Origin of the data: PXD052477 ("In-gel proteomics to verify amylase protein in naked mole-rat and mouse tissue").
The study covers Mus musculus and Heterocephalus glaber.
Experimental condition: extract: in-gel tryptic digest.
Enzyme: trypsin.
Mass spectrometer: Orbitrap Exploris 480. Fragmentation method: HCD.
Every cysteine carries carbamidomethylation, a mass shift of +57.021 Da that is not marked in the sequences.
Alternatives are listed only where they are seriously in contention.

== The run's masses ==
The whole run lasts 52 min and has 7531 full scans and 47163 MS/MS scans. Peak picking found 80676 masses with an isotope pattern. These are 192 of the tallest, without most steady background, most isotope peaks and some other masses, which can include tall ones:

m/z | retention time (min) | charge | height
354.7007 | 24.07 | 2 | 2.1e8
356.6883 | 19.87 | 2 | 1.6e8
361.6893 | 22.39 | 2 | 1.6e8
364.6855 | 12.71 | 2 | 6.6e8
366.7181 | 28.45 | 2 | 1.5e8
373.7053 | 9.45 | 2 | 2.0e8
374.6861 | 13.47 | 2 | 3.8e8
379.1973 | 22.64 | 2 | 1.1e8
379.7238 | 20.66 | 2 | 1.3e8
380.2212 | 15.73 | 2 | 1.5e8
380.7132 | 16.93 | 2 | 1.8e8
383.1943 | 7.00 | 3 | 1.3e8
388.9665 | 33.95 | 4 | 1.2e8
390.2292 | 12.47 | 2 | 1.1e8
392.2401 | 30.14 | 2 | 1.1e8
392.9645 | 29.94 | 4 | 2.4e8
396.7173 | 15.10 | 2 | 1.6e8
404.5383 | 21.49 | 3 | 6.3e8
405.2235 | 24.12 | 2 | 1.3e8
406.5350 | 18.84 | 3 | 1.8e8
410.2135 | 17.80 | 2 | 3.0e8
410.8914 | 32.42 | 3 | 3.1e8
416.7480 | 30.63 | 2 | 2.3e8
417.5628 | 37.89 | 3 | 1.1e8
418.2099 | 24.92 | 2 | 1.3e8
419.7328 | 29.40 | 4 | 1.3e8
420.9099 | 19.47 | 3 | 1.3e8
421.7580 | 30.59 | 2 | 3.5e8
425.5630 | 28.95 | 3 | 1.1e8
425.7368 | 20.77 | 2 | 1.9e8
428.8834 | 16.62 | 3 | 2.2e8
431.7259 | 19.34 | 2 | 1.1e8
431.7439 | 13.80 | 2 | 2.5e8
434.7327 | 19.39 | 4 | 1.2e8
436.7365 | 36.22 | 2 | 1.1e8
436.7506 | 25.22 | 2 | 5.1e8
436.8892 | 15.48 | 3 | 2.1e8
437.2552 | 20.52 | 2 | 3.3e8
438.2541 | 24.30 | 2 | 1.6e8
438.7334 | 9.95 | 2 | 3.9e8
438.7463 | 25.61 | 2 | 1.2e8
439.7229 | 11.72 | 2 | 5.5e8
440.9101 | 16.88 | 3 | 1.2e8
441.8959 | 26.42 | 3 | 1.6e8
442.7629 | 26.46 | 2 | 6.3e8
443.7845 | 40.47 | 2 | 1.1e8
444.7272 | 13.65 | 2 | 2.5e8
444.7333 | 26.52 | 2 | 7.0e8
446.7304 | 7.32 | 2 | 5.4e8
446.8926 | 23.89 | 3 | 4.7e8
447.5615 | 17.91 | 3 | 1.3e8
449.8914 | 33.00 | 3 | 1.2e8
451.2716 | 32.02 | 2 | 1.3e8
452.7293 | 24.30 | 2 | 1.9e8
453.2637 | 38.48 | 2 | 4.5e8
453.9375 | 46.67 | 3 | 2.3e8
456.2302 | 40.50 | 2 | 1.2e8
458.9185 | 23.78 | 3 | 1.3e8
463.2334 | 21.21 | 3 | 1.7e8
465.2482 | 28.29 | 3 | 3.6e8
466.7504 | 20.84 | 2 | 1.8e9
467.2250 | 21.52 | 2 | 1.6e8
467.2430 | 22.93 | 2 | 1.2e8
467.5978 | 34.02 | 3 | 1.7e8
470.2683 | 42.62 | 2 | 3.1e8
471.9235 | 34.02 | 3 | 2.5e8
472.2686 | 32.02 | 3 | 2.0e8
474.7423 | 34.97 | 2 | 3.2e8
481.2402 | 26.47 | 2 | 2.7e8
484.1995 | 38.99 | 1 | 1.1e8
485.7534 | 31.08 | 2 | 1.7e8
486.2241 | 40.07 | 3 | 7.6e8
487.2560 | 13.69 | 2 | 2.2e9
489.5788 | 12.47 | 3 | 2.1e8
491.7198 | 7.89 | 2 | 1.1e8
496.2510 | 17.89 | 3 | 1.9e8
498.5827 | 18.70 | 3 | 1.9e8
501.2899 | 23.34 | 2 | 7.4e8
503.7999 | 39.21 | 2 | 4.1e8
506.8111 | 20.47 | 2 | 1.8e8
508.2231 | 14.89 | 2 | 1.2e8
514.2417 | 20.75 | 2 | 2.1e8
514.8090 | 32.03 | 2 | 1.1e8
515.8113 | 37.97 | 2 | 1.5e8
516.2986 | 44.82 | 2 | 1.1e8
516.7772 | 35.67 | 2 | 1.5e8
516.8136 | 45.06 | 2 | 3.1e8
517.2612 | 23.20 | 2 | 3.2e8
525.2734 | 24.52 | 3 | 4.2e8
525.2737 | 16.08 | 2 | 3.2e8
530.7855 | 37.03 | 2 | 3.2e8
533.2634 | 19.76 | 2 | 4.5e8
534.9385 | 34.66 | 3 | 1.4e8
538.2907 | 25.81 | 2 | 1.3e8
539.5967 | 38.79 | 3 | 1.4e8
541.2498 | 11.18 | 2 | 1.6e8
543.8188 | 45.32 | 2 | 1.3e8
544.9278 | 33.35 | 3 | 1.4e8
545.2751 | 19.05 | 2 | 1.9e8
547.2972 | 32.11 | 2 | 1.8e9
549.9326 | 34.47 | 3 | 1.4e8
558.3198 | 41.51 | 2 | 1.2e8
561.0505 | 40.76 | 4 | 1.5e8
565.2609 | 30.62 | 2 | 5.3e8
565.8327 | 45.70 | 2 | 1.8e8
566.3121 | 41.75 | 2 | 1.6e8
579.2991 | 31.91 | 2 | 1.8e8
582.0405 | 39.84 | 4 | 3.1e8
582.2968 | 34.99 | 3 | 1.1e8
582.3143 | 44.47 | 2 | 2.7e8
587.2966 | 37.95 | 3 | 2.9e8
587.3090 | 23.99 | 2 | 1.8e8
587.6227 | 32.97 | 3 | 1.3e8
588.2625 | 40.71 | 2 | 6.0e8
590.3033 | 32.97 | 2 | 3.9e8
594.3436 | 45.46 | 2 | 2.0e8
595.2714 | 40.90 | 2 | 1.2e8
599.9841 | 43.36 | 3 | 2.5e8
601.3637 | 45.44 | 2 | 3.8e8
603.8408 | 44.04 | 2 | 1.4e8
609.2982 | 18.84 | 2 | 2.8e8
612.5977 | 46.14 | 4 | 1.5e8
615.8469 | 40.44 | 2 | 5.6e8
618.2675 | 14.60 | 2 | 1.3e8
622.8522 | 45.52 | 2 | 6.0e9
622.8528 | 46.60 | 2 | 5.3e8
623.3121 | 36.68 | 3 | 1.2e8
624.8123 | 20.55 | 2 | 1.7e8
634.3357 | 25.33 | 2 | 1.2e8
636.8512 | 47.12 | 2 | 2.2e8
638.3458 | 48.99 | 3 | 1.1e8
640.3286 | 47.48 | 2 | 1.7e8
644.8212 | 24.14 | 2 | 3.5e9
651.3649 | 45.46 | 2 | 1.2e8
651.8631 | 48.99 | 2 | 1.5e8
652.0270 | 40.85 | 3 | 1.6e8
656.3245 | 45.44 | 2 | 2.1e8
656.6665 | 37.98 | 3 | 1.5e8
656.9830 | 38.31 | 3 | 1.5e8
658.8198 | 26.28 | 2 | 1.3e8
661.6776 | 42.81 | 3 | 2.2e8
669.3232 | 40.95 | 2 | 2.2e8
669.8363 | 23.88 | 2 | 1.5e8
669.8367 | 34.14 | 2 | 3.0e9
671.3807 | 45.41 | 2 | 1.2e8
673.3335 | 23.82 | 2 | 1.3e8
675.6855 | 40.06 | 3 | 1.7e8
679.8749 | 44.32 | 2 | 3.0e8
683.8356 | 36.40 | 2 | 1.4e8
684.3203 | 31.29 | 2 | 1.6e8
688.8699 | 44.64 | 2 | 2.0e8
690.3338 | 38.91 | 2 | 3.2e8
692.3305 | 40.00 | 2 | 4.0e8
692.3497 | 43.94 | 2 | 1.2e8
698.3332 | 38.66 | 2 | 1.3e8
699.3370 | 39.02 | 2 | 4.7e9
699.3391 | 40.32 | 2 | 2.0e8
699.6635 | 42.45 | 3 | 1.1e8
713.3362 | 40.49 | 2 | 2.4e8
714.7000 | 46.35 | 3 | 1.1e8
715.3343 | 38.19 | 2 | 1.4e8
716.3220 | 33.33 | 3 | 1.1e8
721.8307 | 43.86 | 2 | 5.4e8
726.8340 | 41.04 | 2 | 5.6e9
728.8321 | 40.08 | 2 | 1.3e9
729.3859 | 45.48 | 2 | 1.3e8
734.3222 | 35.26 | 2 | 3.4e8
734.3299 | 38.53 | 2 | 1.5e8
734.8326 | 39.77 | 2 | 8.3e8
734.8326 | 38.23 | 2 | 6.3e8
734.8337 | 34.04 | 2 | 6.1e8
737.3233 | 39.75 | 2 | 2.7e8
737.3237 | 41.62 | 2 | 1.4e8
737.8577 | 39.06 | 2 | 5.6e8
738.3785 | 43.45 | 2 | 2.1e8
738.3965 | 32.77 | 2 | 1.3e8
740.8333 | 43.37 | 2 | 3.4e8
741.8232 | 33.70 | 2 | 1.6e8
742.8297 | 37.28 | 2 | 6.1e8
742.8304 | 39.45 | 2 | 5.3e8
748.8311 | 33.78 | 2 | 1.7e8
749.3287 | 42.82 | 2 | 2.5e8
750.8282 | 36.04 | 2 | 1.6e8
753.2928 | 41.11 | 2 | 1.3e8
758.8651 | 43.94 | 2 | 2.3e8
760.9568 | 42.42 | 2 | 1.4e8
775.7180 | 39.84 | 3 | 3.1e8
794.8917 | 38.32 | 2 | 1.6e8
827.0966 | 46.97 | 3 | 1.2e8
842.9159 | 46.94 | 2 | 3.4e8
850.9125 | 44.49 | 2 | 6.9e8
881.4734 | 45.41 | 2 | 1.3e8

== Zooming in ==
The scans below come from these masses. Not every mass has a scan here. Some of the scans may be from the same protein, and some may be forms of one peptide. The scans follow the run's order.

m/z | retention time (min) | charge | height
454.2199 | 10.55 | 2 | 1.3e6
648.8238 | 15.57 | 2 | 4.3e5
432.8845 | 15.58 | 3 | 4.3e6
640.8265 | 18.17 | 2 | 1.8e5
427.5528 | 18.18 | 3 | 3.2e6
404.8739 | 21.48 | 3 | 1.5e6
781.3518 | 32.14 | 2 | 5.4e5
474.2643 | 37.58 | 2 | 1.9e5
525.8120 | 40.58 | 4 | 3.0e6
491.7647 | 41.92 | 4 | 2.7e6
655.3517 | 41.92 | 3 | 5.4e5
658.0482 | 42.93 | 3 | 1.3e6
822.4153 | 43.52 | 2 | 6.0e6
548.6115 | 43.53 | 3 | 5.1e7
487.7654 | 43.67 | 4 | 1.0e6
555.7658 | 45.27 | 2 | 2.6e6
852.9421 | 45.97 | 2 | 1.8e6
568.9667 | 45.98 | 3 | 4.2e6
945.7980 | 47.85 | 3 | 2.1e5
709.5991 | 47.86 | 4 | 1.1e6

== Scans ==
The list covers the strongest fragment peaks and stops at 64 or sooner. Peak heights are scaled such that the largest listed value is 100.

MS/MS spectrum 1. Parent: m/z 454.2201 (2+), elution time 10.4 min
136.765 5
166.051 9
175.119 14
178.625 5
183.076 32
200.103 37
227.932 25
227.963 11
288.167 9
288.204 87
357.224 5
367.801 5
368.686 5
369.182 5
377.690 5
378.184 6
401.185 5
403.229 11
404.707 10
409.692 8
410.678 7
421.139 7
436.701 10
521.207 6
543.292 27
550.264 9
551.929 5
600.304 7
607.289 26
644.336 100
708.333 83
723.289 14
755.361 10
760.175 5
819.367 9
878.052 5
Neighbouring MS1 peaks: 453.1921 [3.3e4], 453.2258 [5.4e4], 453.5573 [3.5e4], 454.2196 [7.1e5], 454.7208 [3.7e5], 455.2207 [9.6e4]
Assigned peaks: 175.119 -> y1+ +R; 288.204 -> y2+ +I; 403.229 -> y3+ +D; 550.264 -> y4+ +M[Oxidation]; 607.289 -> y5+ +G; 708.333 -> y6+ +T; 200.103 -> b2+ +AQ; 543.292 -> y5-CH4SO+; 644.336 -> y6-CH4SO+; 819.367 -> y7-NH3+; 409.692 -> y7-H2O++; 183.076 -> b2-NH3+; 421.139 -> internal TGM[Oxidation]D
Proposed peptide: AQTGM[Oxidation]DIR [confident, 99%]
Protein: medium-chain acyl-CoA ligase (ACSM2A, A0A0P6J0N2, Heterocephalus glaber)

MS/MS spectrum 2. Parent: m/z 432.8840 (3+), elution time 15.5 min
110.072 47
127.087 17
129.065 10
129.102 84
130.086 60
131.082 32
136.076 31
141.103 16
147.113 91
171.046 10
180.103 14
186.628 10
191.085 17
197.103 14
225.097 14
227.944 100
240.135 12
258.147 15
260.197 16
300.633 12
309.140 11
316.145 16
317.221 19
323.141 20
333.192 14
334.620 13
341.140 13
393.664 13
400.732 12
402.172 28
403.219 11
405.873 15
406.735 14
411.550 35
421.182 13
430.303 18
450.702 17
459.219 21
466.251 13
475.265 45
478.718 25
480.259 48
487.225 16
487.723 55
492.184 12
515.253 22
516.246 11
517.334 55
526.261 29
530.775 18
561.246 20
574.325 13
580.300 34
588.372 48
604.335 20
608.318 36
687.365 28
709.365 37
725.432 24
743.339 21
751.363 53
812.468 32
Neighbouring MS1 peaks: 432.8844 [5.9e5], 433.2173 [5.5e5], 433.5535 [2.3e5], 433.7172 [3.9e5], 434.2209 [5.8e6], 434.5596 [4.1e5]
Assigned peaks: 147.113 -> y1+ +K; 260.197 -> y2+ +L; 317.221 -> y3+ +G; 430.303 -> y4+ +L; 517.334 -> y5+ +S; 588.372 -> y6+ +A; 725.432 -> y7+ +H; 812.468 -> y8+ +S; 406.735 -> y8++; 475.265 -> y9++ +H; 129.102 -> y1-H2O+; 130.086 -> y1-NH3+; 421.182 -> b4-CH4SO+; 191.085 -> a2+; 411.550 -> p-CH4SO+++; 240.135 -> internal SLG-H2O; 258.147 -> internal SLG; 110.072 -> imm(H)
Proposed peptide: M[Oxidation]AEHSHASLGLK [confident, 99%]
Protein: medium-chain acyl-CoA ligase (ACSM2A, A0A0P6J0N2, Heterocephalus glaber)

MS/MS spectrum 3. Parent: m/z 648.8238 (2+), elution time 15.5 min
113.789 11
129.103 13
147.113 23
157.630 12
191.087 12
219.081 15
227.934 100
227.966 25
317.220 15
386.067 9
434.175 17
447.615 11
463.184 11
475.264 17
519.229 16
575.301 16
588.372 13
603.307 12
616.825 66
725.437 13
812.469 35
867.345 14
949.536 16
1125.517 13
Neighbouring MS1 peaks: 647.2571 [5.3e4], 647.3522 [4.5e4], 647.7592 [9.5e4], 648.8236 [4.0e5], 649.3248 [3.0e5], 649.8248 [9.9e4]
Same neutral mass as scan 2, in a different charge state and at about the same time. Recurring here: scan 2's y1+, y3+, y6+, y7+, y8+ and y9++.
Assigned peaks: 147.113 -> y1+ +K; 317.220 -> y3+ +GL; 588.372 -> y6+ +ASL; 725.437 -> y7+ +H; 812.469 -> y8+ +S; 949.536 -> y9+ +H; 475.264 -> y9++; 575.301 -> y11++ +AE; 219.081 -> b2+ +M[Oxidation]A; 867.345 -> b8+; 434.175 -> b8++; 519.229 -> b10++ +LG; 129.103 -> y1-H2O+; 191.087 -> a2+; 616.825 -> p-CH4SO++
Proposed peptide: M[Oxidation]AEHSHASLGLK [confident, 99%]
Protein: medium-chain acyl-CoA ligase (ACSM2A, A0A0P6J0N2, Heterocephalus glaber)

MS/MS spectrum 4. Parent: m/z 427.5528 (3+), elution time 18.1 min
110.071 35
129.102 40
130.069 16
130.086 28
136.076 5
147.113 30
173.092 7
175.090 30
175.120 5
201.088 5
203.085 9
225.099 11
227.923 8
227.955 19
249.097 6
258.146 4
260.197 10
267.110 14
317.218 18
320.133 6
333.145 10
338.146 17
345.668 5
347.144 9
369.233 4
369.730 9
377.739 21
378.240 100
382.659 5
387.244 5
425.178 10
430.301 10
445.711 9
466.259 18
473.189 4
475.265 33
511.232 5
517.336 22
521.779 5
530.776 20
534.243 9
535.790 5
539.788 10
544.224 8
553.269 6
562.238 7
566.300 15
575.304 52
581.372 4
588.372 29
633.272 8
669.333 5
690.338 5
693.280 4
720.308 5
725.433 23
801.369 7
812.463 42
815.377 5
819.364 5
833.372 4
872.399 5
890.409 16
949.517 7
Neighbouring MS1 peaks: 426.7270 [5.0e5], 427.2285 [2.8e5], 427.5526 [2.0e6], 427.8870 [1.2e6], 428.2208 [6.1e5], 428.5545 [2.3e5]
Compared with scan 2, the neutral mass is about 15.99 Da lighter. Recurring here: that scan's y2+, y3+, y4+, y5+, y6+, y7+, y8+ and y9++.
Assigned peaks: 147.113 -> y1+ +K; 260.197 -> y2+ +L; 317.218 -> y3+ +G; 430.301 -> y4+ +L; 517.336 -> y5+ +S; 588.372 -> y6+ +A; 725.433 -> y7+ +H; 812.463 -> y8+ +S; 949.517 -> y9+ +H; 475.265 -> y9++; 539.788 -> y10++ +E; 575.304 -> y11++ +A; 203.085 -> b2+ +MA; 693.280 -> b6+; 347.144 -> b6++; 382.659 -> b7++ +A; 511.232 -> b10++ +SLG; 129.102 -> y1-H2O+; 130.086 -> y1-NH3+; 466.259 -> y9-H2O++; 530.776 -> y10-H2O++; 566.300 -> y11-H2O++; 175.090 -> a2+; 173.092 -> internal AE-CO; 201.088 -> internal AE; 225.099 -> internal HS; 249.097 -> internal EH-H2O; 258.146 -> internal SLG; 267.110 -> internal EH; 320.133 -> internal AEH-H2O; 338.146 -> internal AEH; 425.178 -> internal AEHS; 110.071 -> imm(H)
Proposed peptide: MAEHSHASLGLK [confident, 99%]
Protein: medium-chain acyl-CoA ligase (ACSM2A, A0A0P6J0N2, Heterocephalus glaber)

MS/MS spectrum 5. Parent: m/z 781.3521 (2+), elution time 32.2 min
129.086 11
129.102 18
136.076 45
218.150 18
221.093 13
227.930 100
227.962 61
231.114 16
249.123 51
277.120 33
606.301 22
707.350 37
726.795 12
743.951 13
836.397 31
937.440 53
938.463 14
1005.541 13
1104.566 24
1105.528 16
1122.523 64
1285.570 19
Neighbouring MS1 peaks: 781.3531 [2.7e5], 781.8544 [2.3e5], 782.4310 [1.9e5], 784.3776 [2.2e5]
Assigned peaks: 606.301 -> y5+; 707.350 -> y6+ +T; 836.397 -> y7+ +E; 937.440 -> y8+ +T; 1122.523 -> y10+ +GQ; 1285.570 -> y11+ +Y; 277.120 -> b2+ +EF; 249.123 -> a2+; 221.093 -> internal YG; 136.076 -> imm(Y)
Proposed peptide: EFYGQTETGLTCR [confident, 99%]
Protein: medium-chain acyl-CoA ligase (ACSM2A, A0A0P6J0N2, Heterocephalus glaber)

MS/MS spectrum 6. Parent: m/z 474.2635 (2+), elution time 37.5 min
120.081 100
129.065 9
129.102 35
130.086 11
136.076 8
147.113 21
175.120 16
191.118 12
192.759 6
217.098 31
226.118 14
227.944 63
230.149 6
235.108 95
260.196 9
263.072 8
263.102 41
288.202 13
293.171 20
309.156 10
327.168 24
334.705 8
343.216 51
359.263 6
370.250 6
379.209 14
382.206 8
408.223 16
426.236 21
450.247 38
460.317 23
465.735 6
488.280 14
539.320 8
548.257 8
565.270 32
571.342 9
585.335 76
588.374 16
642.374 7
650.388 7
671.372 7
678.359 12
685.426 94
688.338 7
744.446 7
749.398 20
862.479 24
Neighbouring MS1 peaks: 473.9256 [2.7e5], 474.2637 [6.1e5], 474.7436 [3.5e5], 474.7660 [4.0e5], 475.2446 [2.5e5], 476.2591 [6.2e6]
Assigned peaks: 147.113 -> y1+ +K; 260.196 -> y2+ +L; 359.263 -> y3+ +V; 460.317 -> y4+ +T; 588.374 -> y5+ +Q; 685.426 -> y6+ +P; 343.216 -> y6++; 263.102 -> b2+ +FD; 688.338 -> b6+; 129.102 -> y1-H2O+; 130.086 -> y1-NH3+; 571.342 -> y5-NH3+; 334.705 -> y6-NH3++; 235.108 -> a2+; 226.118 -> internal PQ; 309.156 -> internal PQT-H2O; 327.168 -> internal PQT; 426.236 -> internal PQTV; 539.320 -> internal PQTVL; 120.081 -> imm(F)
Proposed peptide: FDPQTVLK [confident, 99%]
Protein: medium-chain acyl-CoA ligase (ACSM2A, A0A0P6J0N2, Heterocephalus glaber)
Apparently also in the isolation window: AGEATKLAIDAGFR (3+), giving 129.065 -> b2+; 175.120 -> y1+; 379.209 -> y3+; 450.247 -> y4+; 671.372 -> b7+; 678.359 -> y6+; 749.398 -> y7+; 862.479 -> y8+

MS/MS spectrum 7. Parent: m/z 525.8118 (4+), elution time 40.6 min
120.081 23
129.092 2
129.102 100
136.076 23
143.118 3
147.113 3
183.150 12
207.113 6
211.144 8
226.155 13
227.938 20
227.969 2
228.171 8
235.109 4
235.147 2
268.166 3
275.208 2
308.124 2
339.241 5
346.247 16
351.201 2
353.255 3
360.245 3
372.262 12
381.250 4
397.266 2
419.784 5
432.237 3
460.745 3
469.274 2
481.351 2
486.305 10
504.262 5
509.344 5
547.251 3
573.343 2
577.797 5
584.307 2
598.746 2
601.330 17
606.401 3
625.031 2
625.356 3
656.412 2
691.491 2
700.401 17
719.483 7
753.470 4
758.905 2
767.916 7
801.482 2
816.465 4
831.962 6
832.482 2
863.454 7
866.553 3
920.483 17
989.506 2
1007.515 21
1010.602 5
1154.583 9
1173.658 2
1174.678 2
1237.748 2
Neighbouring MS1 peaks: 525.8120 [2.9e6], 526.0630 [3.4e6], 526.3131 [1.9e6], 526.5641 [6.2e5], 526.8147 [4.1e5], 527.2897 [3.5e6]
Assigned peaks: 147.113 -> y1+ +K; 275.208 -> y2+ +K; 372.262 -> y3+ +P; 486.305 -> y4+ +N; 601.330 -> y5+ +D; 700.401 -> y6+ +V; 863.454 -> y7+ +Y; 432.237 -> y7++; 920.483 -> y8+ +G; 460.745 -> y8++; 1007.515 -> y9+ +S; 504.262 -> y9++; 1154.583 -> y10+ +F; 577.797 -> y10++; 767.916 -> y14++; 831.962 -> y15++ +K; 625.031 -> y17+++ +PI; 228.171 -> b2+ +VK; 129.102 -> y1-H2O+; 469.274 -> y4-NH3+; 235.147 -> y4-NH3++; 584.307 -> y5-NH3+; 989.506 -> y9-H2O+; 758.905 -> y14-H2O++; 211.144 -> b2-NH3+; 207.113 -> internal FS-CO; 226.155 -> internal KP; 235.109 -> internal FS; 268.166 -> internal PLG; 308.124 -> internal SGY; 339.241 -> internal KPI; 381.250 -> internal PLGI; 606.401 -> internal PIKPLG; 120.081 -> imm(F); 136.076 -> imm(Y)
Proposed peptide: VKPIKPLGIFSGYVDNPKK [confident, 99%]
Protein: medium-chain acyl-CoA ligase (ACSM2A, A0A0P6J0N2, Heterocephalus glaber)

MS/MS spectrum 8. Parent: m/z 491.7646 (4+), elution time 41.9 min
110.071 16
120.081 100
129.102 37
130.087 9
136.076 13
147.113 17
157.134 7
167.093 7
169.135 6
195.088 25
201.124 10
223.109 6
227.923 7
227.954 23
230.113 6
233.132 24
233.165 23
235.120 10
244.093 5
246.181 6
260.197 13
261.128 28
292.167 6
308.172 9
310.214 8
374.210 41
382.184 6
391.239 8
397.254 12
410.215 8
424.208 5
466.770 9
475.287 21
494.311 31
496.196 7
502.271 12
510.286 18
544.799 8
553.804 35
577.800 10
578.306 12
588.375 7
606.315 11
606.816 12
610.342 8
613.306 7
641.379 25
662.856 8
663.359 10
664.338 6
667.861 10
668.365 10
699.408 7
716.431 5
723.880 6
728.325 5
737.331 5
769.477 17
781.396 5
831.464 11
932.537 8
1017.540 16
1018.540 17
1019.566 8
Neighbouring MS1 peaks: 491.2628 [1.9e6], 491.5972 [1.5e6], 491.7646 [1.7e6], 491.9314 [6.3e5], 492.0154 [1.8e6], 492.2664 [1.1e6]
Assigned peaks: 147.113 -> y1+ +K; 260.197 -> y2+ +L; 397.254 -> y3+ +H; 494.311 -> y4+ +P; 641.379 -> y5+ +F; 769.477 -> y6+ +K; 932.537 -> y7+ +Y; 466.770 -> y7++; 1019.566 -> y8+ +S; 510.286 -> y8++; 553.804 -> y9++ +S; 610.342 -> y10++ +L; 667.861 -> y11++ +D; 261.128 -> b2+ +M[Oxidation]L; 374.210 -> b3+ +L; 502.271 -> b4+ +Q; 129.102 -> y1-H2O+; 130.087 -> y1-NH3+; 544.799 -> y9-H2O++; 310.214 -> b3-CH4SO+; 613.306 -> b5-NH3+; 728.325 -> b6-NH3+; 233.132 -> a2+; 201.124 -> internal LS; 235.120 -> internal PH; 244.093 -> internal QD; 292.167 -> internal YK; 110.071 -> imm(H); 120.081 -> imm(F); 136.076 -> imm(Y); 668.365 -> y11++ isotope
Proposed peptide: M[Oxidation]LLQQDLSSYKFPHLK [confident, 99%]
Protein: medium-chain acyl-CoA ligase (ACSM2A, A0A0P6J0N2, Heterocephalus glaber)
Apparently also in the isolation window: FLGHWDQLTQVK (3+), giving 246.181 -> y2+; 475.287 -> y4+; 588.375 -> y5+; 716.431 -> y6+; 831.464 -> y7+; 1017.540 -> y8+

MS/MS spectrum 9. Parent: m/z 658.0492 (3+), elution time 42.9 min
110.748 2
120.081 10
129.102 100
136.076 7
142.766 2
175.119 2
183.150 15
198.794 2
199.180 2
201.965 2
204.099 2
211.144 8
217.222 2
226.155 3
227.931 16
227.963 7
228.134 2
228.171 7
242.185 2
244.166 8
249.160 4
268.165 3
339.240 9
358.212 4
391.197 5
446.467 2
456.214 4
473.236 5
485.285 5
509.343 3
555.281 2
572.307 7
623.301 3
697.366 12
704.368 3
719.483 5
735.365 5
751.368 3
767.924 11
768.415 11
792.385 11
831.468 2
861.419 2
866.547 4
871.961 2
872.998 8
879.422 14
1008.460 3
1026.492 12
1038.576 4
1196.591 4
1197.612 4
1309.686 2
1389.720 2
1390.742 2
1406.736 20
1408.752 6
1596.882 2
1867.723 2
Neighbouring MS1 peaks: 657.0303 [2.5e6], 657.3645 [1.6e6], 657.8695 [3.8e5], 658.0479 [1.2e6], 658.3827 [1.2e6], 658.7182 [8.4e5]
Relative to scan 7, this peptide measures about 128.09 Da lighter. Recurring here: that scan's b2+. Moved by the same mass: scan 7's y3+ to 244.166 (y2+ here), y4+ to 358.212 (y3+ here), y5+ to 473.236 (y4+ here), y6+ to 572.307 (y5+ here), y7+ to 735.365 (y6+ here).
Assigned peaks: 244.166 -> y2+ +PK; 358.212 -> y3+ +N; 473.236 -> y4+ +D; 572.307 -> y5+ +V; 735.365 -> y6+ +Y; 792.385 -> y7+ +G; 879.422 -> y8+ +S; 1026.492 -> y9+ +F; 1196.591 -> y11+ +GI; 1309.686 -> y12+ +L; 1406.736 -> y13+ +P; 767.924 -> y14++ +K; 872.998 -> y16++ +PI; 228.171 -> b2+ +VK; 129.102 -> y1-H2O+; 226.155 -> y2-H2O+; 456.214 -> y4-NH3+; 555.281 -> y5-NH3+; 861.419 -> y8-H2O+; 1008.460 -> y9-H2O+; 1389.720 -> y13-NH3+; 211.144 -> b2-NH3+; 268.165 -> internal PLG; 339.240 -> internal KPI; 120.081 -> imm(F); 136.076 -> imm(Y)
Proposed peptide: VKPIKPLGIFSGYVDNPK [confident, 99%]
Protein: medium-chain acyl-CoA ligase (ACSM2A, A0A0P6J0N2, Heterocephalus glaber)

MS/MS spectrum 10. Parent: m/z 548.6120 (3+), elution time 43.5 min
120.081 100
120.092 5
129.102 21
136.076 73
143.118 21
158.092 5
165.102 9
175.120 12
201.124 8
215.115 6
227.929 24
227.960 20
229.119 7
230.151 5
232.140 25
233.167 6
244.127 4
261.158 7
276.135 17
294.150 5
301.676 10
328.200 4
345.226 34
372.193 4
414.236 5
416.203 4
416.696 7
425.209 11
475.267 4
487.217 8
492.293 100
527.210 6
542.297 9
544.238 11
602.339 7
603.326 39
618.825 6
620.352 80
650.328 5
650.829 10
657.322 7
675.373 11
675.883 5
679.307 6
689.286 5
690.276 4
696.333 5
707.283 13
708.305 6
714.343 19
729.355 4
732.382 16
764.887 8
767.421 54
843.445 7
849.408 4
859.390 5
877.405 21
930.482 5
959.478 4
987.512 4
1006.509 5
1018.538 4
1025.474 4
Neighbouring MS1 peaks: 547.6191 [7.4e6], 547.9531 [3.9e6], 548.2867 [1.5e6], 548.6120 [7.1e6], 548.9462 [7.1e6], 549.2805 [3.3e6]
Assigned peaks: 175.120 -> y1+ +R; 232.140 -> y2+ +G; 345.226 -> y3+ +L; 492.293 -> y4+ +F; 620.352 -> y5+ +Q; 767.421 -> y6+ +F; 930.482 -> y7+ +Y; 987.512 -> y8+ +G; 414.236 -> b4+; 542.297 -> b5+ +Q; 657.322 -> b6+ +D; 714.343 -> b7+ +G; 877.405 -> b8+ +Y; 158.092 -> y1-NH3+; 215.115 -> y2-NH3+; 328.200 -> y3-NH3+; 475.267 -> y4-NH3+; 603.326 -> y5-NH3+; 696.333 -> b7-H2O+; 859.390 -> b8-H2O+; 143.118 -> a2+; 849.408 -> a8+; 233.167 -> internal FL-CO; 244.127 -> internal KD; 261.158 -> internal FL; 276.135 -> internal FQ; 487.217 -> internal KDQD; 120.081 -> imm(F); 136.076 -> imm(Y)
Proposed peptide: GIKDQDGYFQFLGR [confident, 99%]
Protein: medium-chain acyl-CoA ligase (ACSM2A, A0A0P6J0N2, Heterocephalus glaber)

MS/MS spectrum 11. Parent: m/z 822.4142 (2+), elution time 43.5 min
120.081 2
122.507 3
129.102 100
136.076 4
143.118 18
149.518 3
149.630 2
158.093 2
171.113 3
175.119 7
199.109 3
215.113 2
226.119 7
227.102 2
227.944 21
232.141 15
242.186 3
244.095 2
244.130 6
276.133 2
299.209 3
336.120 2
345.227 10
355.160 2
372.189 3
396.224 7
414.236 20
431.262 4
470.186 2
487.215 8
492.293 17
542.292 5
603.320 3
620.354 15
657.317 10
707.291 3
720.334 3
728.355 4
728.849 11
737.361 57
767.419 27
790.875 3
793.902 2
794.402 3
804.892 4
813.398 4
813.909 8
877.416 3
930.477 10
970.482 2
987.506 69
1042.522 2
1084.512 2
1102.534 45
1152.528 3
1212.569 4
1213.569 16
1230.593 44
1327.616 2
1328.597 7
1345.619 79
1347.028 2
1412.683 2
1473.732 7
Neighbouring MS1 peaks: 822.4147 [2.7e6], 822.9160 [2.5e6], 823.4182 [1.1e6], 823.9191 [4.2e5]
Same neutral mass as scan 10, in a different charge state and at about the same time. Shared peaks include that scan's y1+, y2+, y3+, y4+, y5+, y6+, y7+ and y8+.
Assigned peaks: 175.119 -> y1+ +R; 232.141 -> y2+ +G; 345.227 -> y3+ +L; 492.293 -> y4+ +F; 620.354 -> y5+ +Q; 767.419 -> y6+ +F; 930.477 -> y7+ +Y; 987.506 -> y8+ +G; 1102.534 -> y9+ +D; 1230.593 -> y10+ +Q; 1345.619 -> y11+ +D; 1473.732 -> y12+ +K; 737.361 -> y12++; 793.902 -> y13++ +I; 171.113 -> b2+ +GI; 299.209 -> b3+ +K; 414.236 -> b4+ +D; 542.292 -> b5+ +Q; 657.317 -> b6+ +D; 877.416 -> b8+ +GY; 1152.528 -> b10+ +FQ; 1412.683 -> b12+ +FL; 158.093 -> y1-NH3+; 215.113 -> y2-NH3+; 603.320 -> y5-NH3+; 970.482 -> y8-NH3+; 1084.512 -> y9-H2O+; 1212.569 -> y10-H2O+; 1213.569 -> y10-NH3+; 1327.616 -> y11-H2O+; 1328.597 -> y11-NH3+; 728.355 -> y12-H2O++; 728.849 -> y12-NH3++; 396.224 -> b4-H2O+; 143.118 -> a2+; 813.398 -> p-H2O++; 813.909 -> p-NH3++; 242.186 -> internal IK; 244.095 -> internal DQ; 244.130 -> internal KD; 276.133 -> internal FQ; 336.120 -> internal DGY; 372.189 -> internal KDQ; 487.215 -> internal KDQD; 120.081 -> imm(F); 136.076 -> imm(Y); 794.402 -> y13++ isotope
Proposed peptide: GIKDQDGYFQFLGR [confident, 99%]
Protein: medium-chain acyl-CoA ligase (ACSM2A, A0A0P6J0N2, Heterocephalus glaber)

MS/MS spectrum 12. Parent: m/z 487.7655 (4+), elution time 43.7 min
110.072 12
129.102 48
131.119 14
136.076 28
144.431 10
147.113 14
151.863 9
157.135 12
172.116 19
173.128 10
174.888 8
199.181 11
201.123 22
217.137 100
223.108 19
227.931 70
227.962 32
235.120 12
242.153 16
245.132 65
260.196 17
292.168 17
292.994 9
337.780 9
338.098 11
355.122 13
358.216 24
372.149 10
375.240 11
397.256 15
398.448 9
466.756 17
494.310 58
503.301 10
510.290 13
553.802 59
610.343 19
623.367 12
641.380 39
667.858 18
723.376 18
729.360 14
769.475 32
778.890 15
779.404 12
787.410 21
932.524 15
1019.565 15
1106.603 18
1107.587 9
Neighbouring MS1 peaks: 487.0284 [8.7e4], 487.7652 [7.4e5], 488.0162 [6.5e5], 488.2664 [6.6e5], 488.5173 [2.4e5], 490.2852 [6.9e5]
Relative to scan 8, the neutral mass is about 16.00 Da lighter. Recurring here: scan 8's y5+, y6+, y7+, y8+, y8++, y9++, y10++ and y11++. Shifted by that mass: that scan's b2+ to 245.132, b3+ to 358.216.
Assigned peaks: 147.113 -> y1+ +K; 260.196 -> y2+ +L; 397.256 -> y3+ +H; 494.310 -> y4+ +P; 641.380 -> y5+ +F; 769.475 -> y6+ +K; 932.524 -> y7+ +Y; 1019.565 -> y8+ +S; 510.290 -> y8++; 1106.603 -> y9+ +S; 553.802 -> y9++; 610.343 -> y10++ +L; 667.858 -> y11++ +D; 245.132 -> b2+ +ML; 358.216 -> b3+ +L; 729.360 -> b6+ +QQD; 129.102 -> y1-H2O+; 723.376 -> y12-NH3++; 787.410 -> y13-NH3++; 217.137 -> a2+; 173.128 -> internal LS-CO; 201.123 -> internal LS; 235.120 -> internal PH; 292.168 -> internal YK; 372.149 -> internal QQD; 110.072 -> imm(H); 136.076 -> imm(Y)
Proposed peptide: MLLQQDLSSYKFPHLK [confident, 99%]
Protein: medium-chain acyl-CoA ligase (ACSM2A, A0A0P6J0N2, Heterocephalus glaber)

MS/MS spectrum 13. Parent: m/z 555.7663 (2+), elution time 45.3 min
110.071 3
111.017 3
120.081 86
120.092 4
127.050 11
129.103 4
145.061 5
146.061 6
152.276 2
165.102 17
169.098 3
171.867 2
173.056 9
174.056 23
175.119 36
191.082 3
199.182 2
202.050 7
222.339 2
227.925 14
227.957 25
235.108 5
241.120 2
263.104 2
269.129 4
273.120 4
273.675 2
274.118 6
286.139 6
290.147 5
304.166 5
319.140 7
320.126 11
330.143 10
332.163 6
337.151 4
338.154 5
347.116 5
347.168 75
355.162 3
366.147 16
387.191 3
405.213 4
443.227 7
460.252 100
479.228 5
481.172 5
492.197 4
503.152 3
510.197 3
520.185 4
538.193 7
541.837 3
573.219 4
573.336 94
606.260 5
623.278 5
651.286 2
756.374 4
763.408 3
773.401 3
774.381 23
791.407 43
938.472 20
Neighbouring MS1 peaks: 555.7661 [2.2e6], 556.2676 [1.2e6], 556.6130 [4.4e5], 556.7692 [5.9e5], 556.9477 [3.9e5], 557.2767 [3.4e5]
Assigned peaks: 175.119 -> y1+ +R; 290.147 -> y2+ +D; 347.168 -> y3+ +G; 460.252 -> y4+ +L; 573.336 -> y5+ +L; 791.407 -> y6+ +W[Dioxidation]; 938.472 -> y7+ +F; 173.056 -> b2+ +GD; 320.126 -> b3+ +F; 538.193 -> b4+ +W[Dioxidation]; 273.120 -> y2-NH3+; 330.143 -> y3-NH3+; 443.227 -> y4-NH3+; 773.401 -> y6-H2O+; 774.381 -> y6-NH3+; 520.185 -> b4-H2O+; 145.061 -> a2+; 510.197 -> a4+; 235.108 -> internal DF-CO; 263.104 -> internal DF; 286.139 -> internal LGD; 304.166 -> internal W[Dioxidation]L-CO; 332.163 -> internal W[Dioxidation]L; 338.154 -> internal FW[Dioxidation]-CO; 366.147 -> internal FW[Dioxidation]; 479.228 -> internal FW[Dioxidation]L; 481.172 -> internal DFW[Dioxidation]; 120.081 -> imm(F)
Proposed peptide: GDFW[Dioxidation]LLGDR [fairly confident, 90%]
Protein: medium-chain acyl-CoA ligase (ACSM2A, A0A0P6J0N2, Heterocephalus glaber)

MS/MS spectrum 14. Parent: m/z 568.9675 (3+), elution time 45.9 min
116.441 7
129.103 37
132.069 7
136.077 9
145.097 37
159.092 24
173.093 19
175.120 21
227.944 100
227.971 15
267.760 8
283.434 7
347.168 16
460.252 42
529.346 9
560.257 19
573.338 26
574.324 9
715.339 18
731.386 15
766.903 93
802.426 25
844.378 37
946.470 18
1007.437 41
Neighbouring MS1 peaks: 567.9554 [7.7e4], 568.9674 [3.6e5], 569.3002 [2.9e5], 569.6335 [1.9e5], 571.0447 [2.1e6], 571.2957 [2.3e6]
Compared with scan 13, this peptide measures about 594.36 Da heavier. The peaks in common include that scan's y1+, y3+, y4+ and y5+.
Assigned peaks: 175.120 -> y1+ +R; 347.168 -> y3+ +GD; 460.252 -> y4+ +L; 573.338 -> y5+ +L; 731.386 -> y12++; 766.903 -> y13++ +A; 802.426 -> y14++ +A; 173.093 -> b2+ +TA; 946.470 -> b9+; 145.097 -> a2+; 159.092 -> imm(W)
Proposed peptide: TAANIRGDFWLLGDR [confident, 99%]
Protein: medium-chain acyl-CoA ligase (ACSM2A, A0A0P6J0N2, Heterocephalus glaber)

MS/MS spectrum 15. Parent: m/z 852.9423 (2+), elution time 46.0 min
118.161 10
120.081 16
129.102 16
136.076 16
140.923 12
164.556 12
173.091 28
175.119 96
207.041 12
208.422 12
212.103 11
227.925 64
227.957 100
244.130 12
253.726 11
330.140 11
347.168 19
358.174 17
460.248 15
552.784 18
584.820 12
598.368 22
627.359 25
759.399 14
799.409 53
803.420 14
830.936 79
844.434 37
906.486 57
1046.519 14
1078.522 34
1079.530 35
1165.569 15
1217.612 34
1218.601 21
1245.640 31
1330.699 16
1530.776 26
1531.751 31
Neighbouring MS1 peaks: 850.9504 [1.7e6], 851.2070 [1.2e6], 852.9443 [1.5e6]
Same neutral mass as scan 14, in a different charge state and at about the same time. The peaks in common include scan 14's b2+, y1+, y3+ and y4+.
Assigned peaks: 175.119 -> y1+ +R; 347.168 -> y3+ +GD; 460.248 -> y4+ +L; 906.486 -> y7+ +FWL; 173.091 -> b2+ +TA; 244.130 -> b3+ +A; 358.174 -> b4+ +N; 627.359 -> b6+ +IR; 799.409 -> b8+ +GD; 1245.640 -> b11+ +FWL; 1530.776 -> b14+ +LGD; 330.140 -> y3-NH3+; 1217.612 -> y10-NH3+; 1330.699 -> y11-NH3+; 844.434 -> p-NH3++; 120.081 -> imm(F)
Proposed peptide: TAANIRGDFWLLGDR [confident, 99%]
Protein: medium-chain acyl-CoA ligase (ACSM2A, A0A0P6J0N2, Heterocephalus glaber)

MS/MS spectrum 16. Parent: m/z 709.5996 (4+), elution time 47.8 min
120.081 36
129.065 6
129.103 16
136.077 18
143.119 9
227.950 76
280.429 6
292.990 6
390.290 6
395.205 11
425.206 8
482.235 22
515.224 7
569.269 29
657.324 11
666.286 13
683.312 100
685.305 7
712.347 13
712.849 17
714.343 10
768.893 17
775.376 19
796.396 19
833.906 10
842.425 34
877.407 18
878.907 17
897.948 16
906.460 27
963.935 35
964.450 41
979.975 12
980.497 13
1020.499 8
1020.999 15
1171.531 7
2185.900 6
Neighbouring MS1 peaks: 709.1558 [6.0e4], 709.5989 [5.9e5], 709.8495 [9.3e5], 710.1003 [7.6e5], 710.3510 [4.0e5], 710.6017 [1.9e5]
Relative to scan 10, this peptide measures about 1191.56 Da heavier. The peaks in common include scan 10's b6+, b7+ and b8+.
Assigned peaks: 395.205 -> y3+ +GYR; 482.235 -> y4+ +S; 569.269 -> y5+ +S; 683.312 -> y6+ +N; 796.396 -> y7+ +I; 712.347 -> y13++; 768.893 -> y14++ +L; 842.425 -> y15++ +F; 906.460 -> y16++ +Q; 979.975 -> y17++ +F; 657.324 -> b6+; 714.343 -> b7+ +G; 877.407 -> b8+ +Y; 1020.499 -> b18++; 666.286 -> y6-NH3+; 833.906 -> y15-NH3++; 897.948 -> y16-NH3++; 143.119 -> a2+; 120.081 -> imm(F); 136.077 -> imm(Y); 712.849 -> y13++ isotope; 1020.999 -> b18++ isotope
Proposed peptide: GIKDQDGYFQFLGRADDIINSSGYR [confident, 99%]
Protein: medium-chain acyl-CoA ligase (ACSM2A, A0A0P6J0N2, Heterocephalus glaber)

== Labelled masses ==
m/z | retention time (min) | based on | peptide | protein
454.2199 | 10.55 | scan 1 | AQTGM[Oxidation]DIR | ACSM2A
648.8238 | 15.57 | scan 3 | M[Oxidation]AEHSHASLGLK | ACSM2A
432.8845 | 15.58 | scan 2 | M[Oxidation]AEHSHASLGLK | ACSM2A
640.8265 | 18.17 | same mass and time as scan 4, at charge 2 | MAEHSHASLGLK | ACSM2A
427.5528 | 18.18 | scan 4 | MAEHSHASLGLK | ACSM2A
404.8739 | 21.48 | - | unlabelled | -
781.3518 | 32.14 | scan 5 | EFYGQTETGLTCR | ACSM2A
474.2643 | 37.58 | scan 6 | FDPQTVLK | ACSM2A
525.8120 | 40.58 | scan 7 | VKPIKPLGIFSGYVDNPKK | ACSM2A
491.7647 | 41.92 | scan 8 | M[Oxidation]LLQQDLSSYKFPHLK | ACSM2A
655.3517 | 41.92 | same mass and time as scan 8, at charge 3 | M[Oxidation]LLQQDLSSYKFPHLK | ACSM2A
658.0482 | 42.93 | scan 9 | VKPIKPLGIFSGYVDNPK | ACSM2A
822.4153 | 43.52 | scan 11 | GIKDQDGYFQFLGR | ACSM2A
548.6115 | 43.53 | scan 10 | GIKDQDGYFQFLGR | ACSM2A
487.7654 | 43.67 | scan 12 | MLLQQDLSSYKFPHLK | ACSM2A
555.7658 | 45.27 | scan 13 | GDFW[Dioxidation]LLGDR | ACSM2A
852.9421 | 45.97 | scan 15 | TAANIRGDFWLLGDR | ACSM2A
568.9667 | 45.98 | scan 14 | TAANIRGDFWLLGDR | ACSM2A
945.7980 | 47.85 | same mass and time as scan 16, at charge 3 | GIKDQDGYFQFLGRADDIINSSGYR | ACSM2A
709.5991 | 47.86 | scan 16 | GIKDQDGYFQFLGRADDIINSSGYR | ACSM2A

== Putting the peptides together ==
- Scans 1, 2, 3, 4, 5, 6, 7, 8, 9, 10, 11, 12, 13, 14, 15 and 16: 11 peptides of medium-chain acyl-CoA ligase (ACSM2A, A0A0P6J0N2, Heterocephalus glaber). These scans cover residues 230-241, 292-299, 318-333, 352-372 and 415-473 of its 578 residues.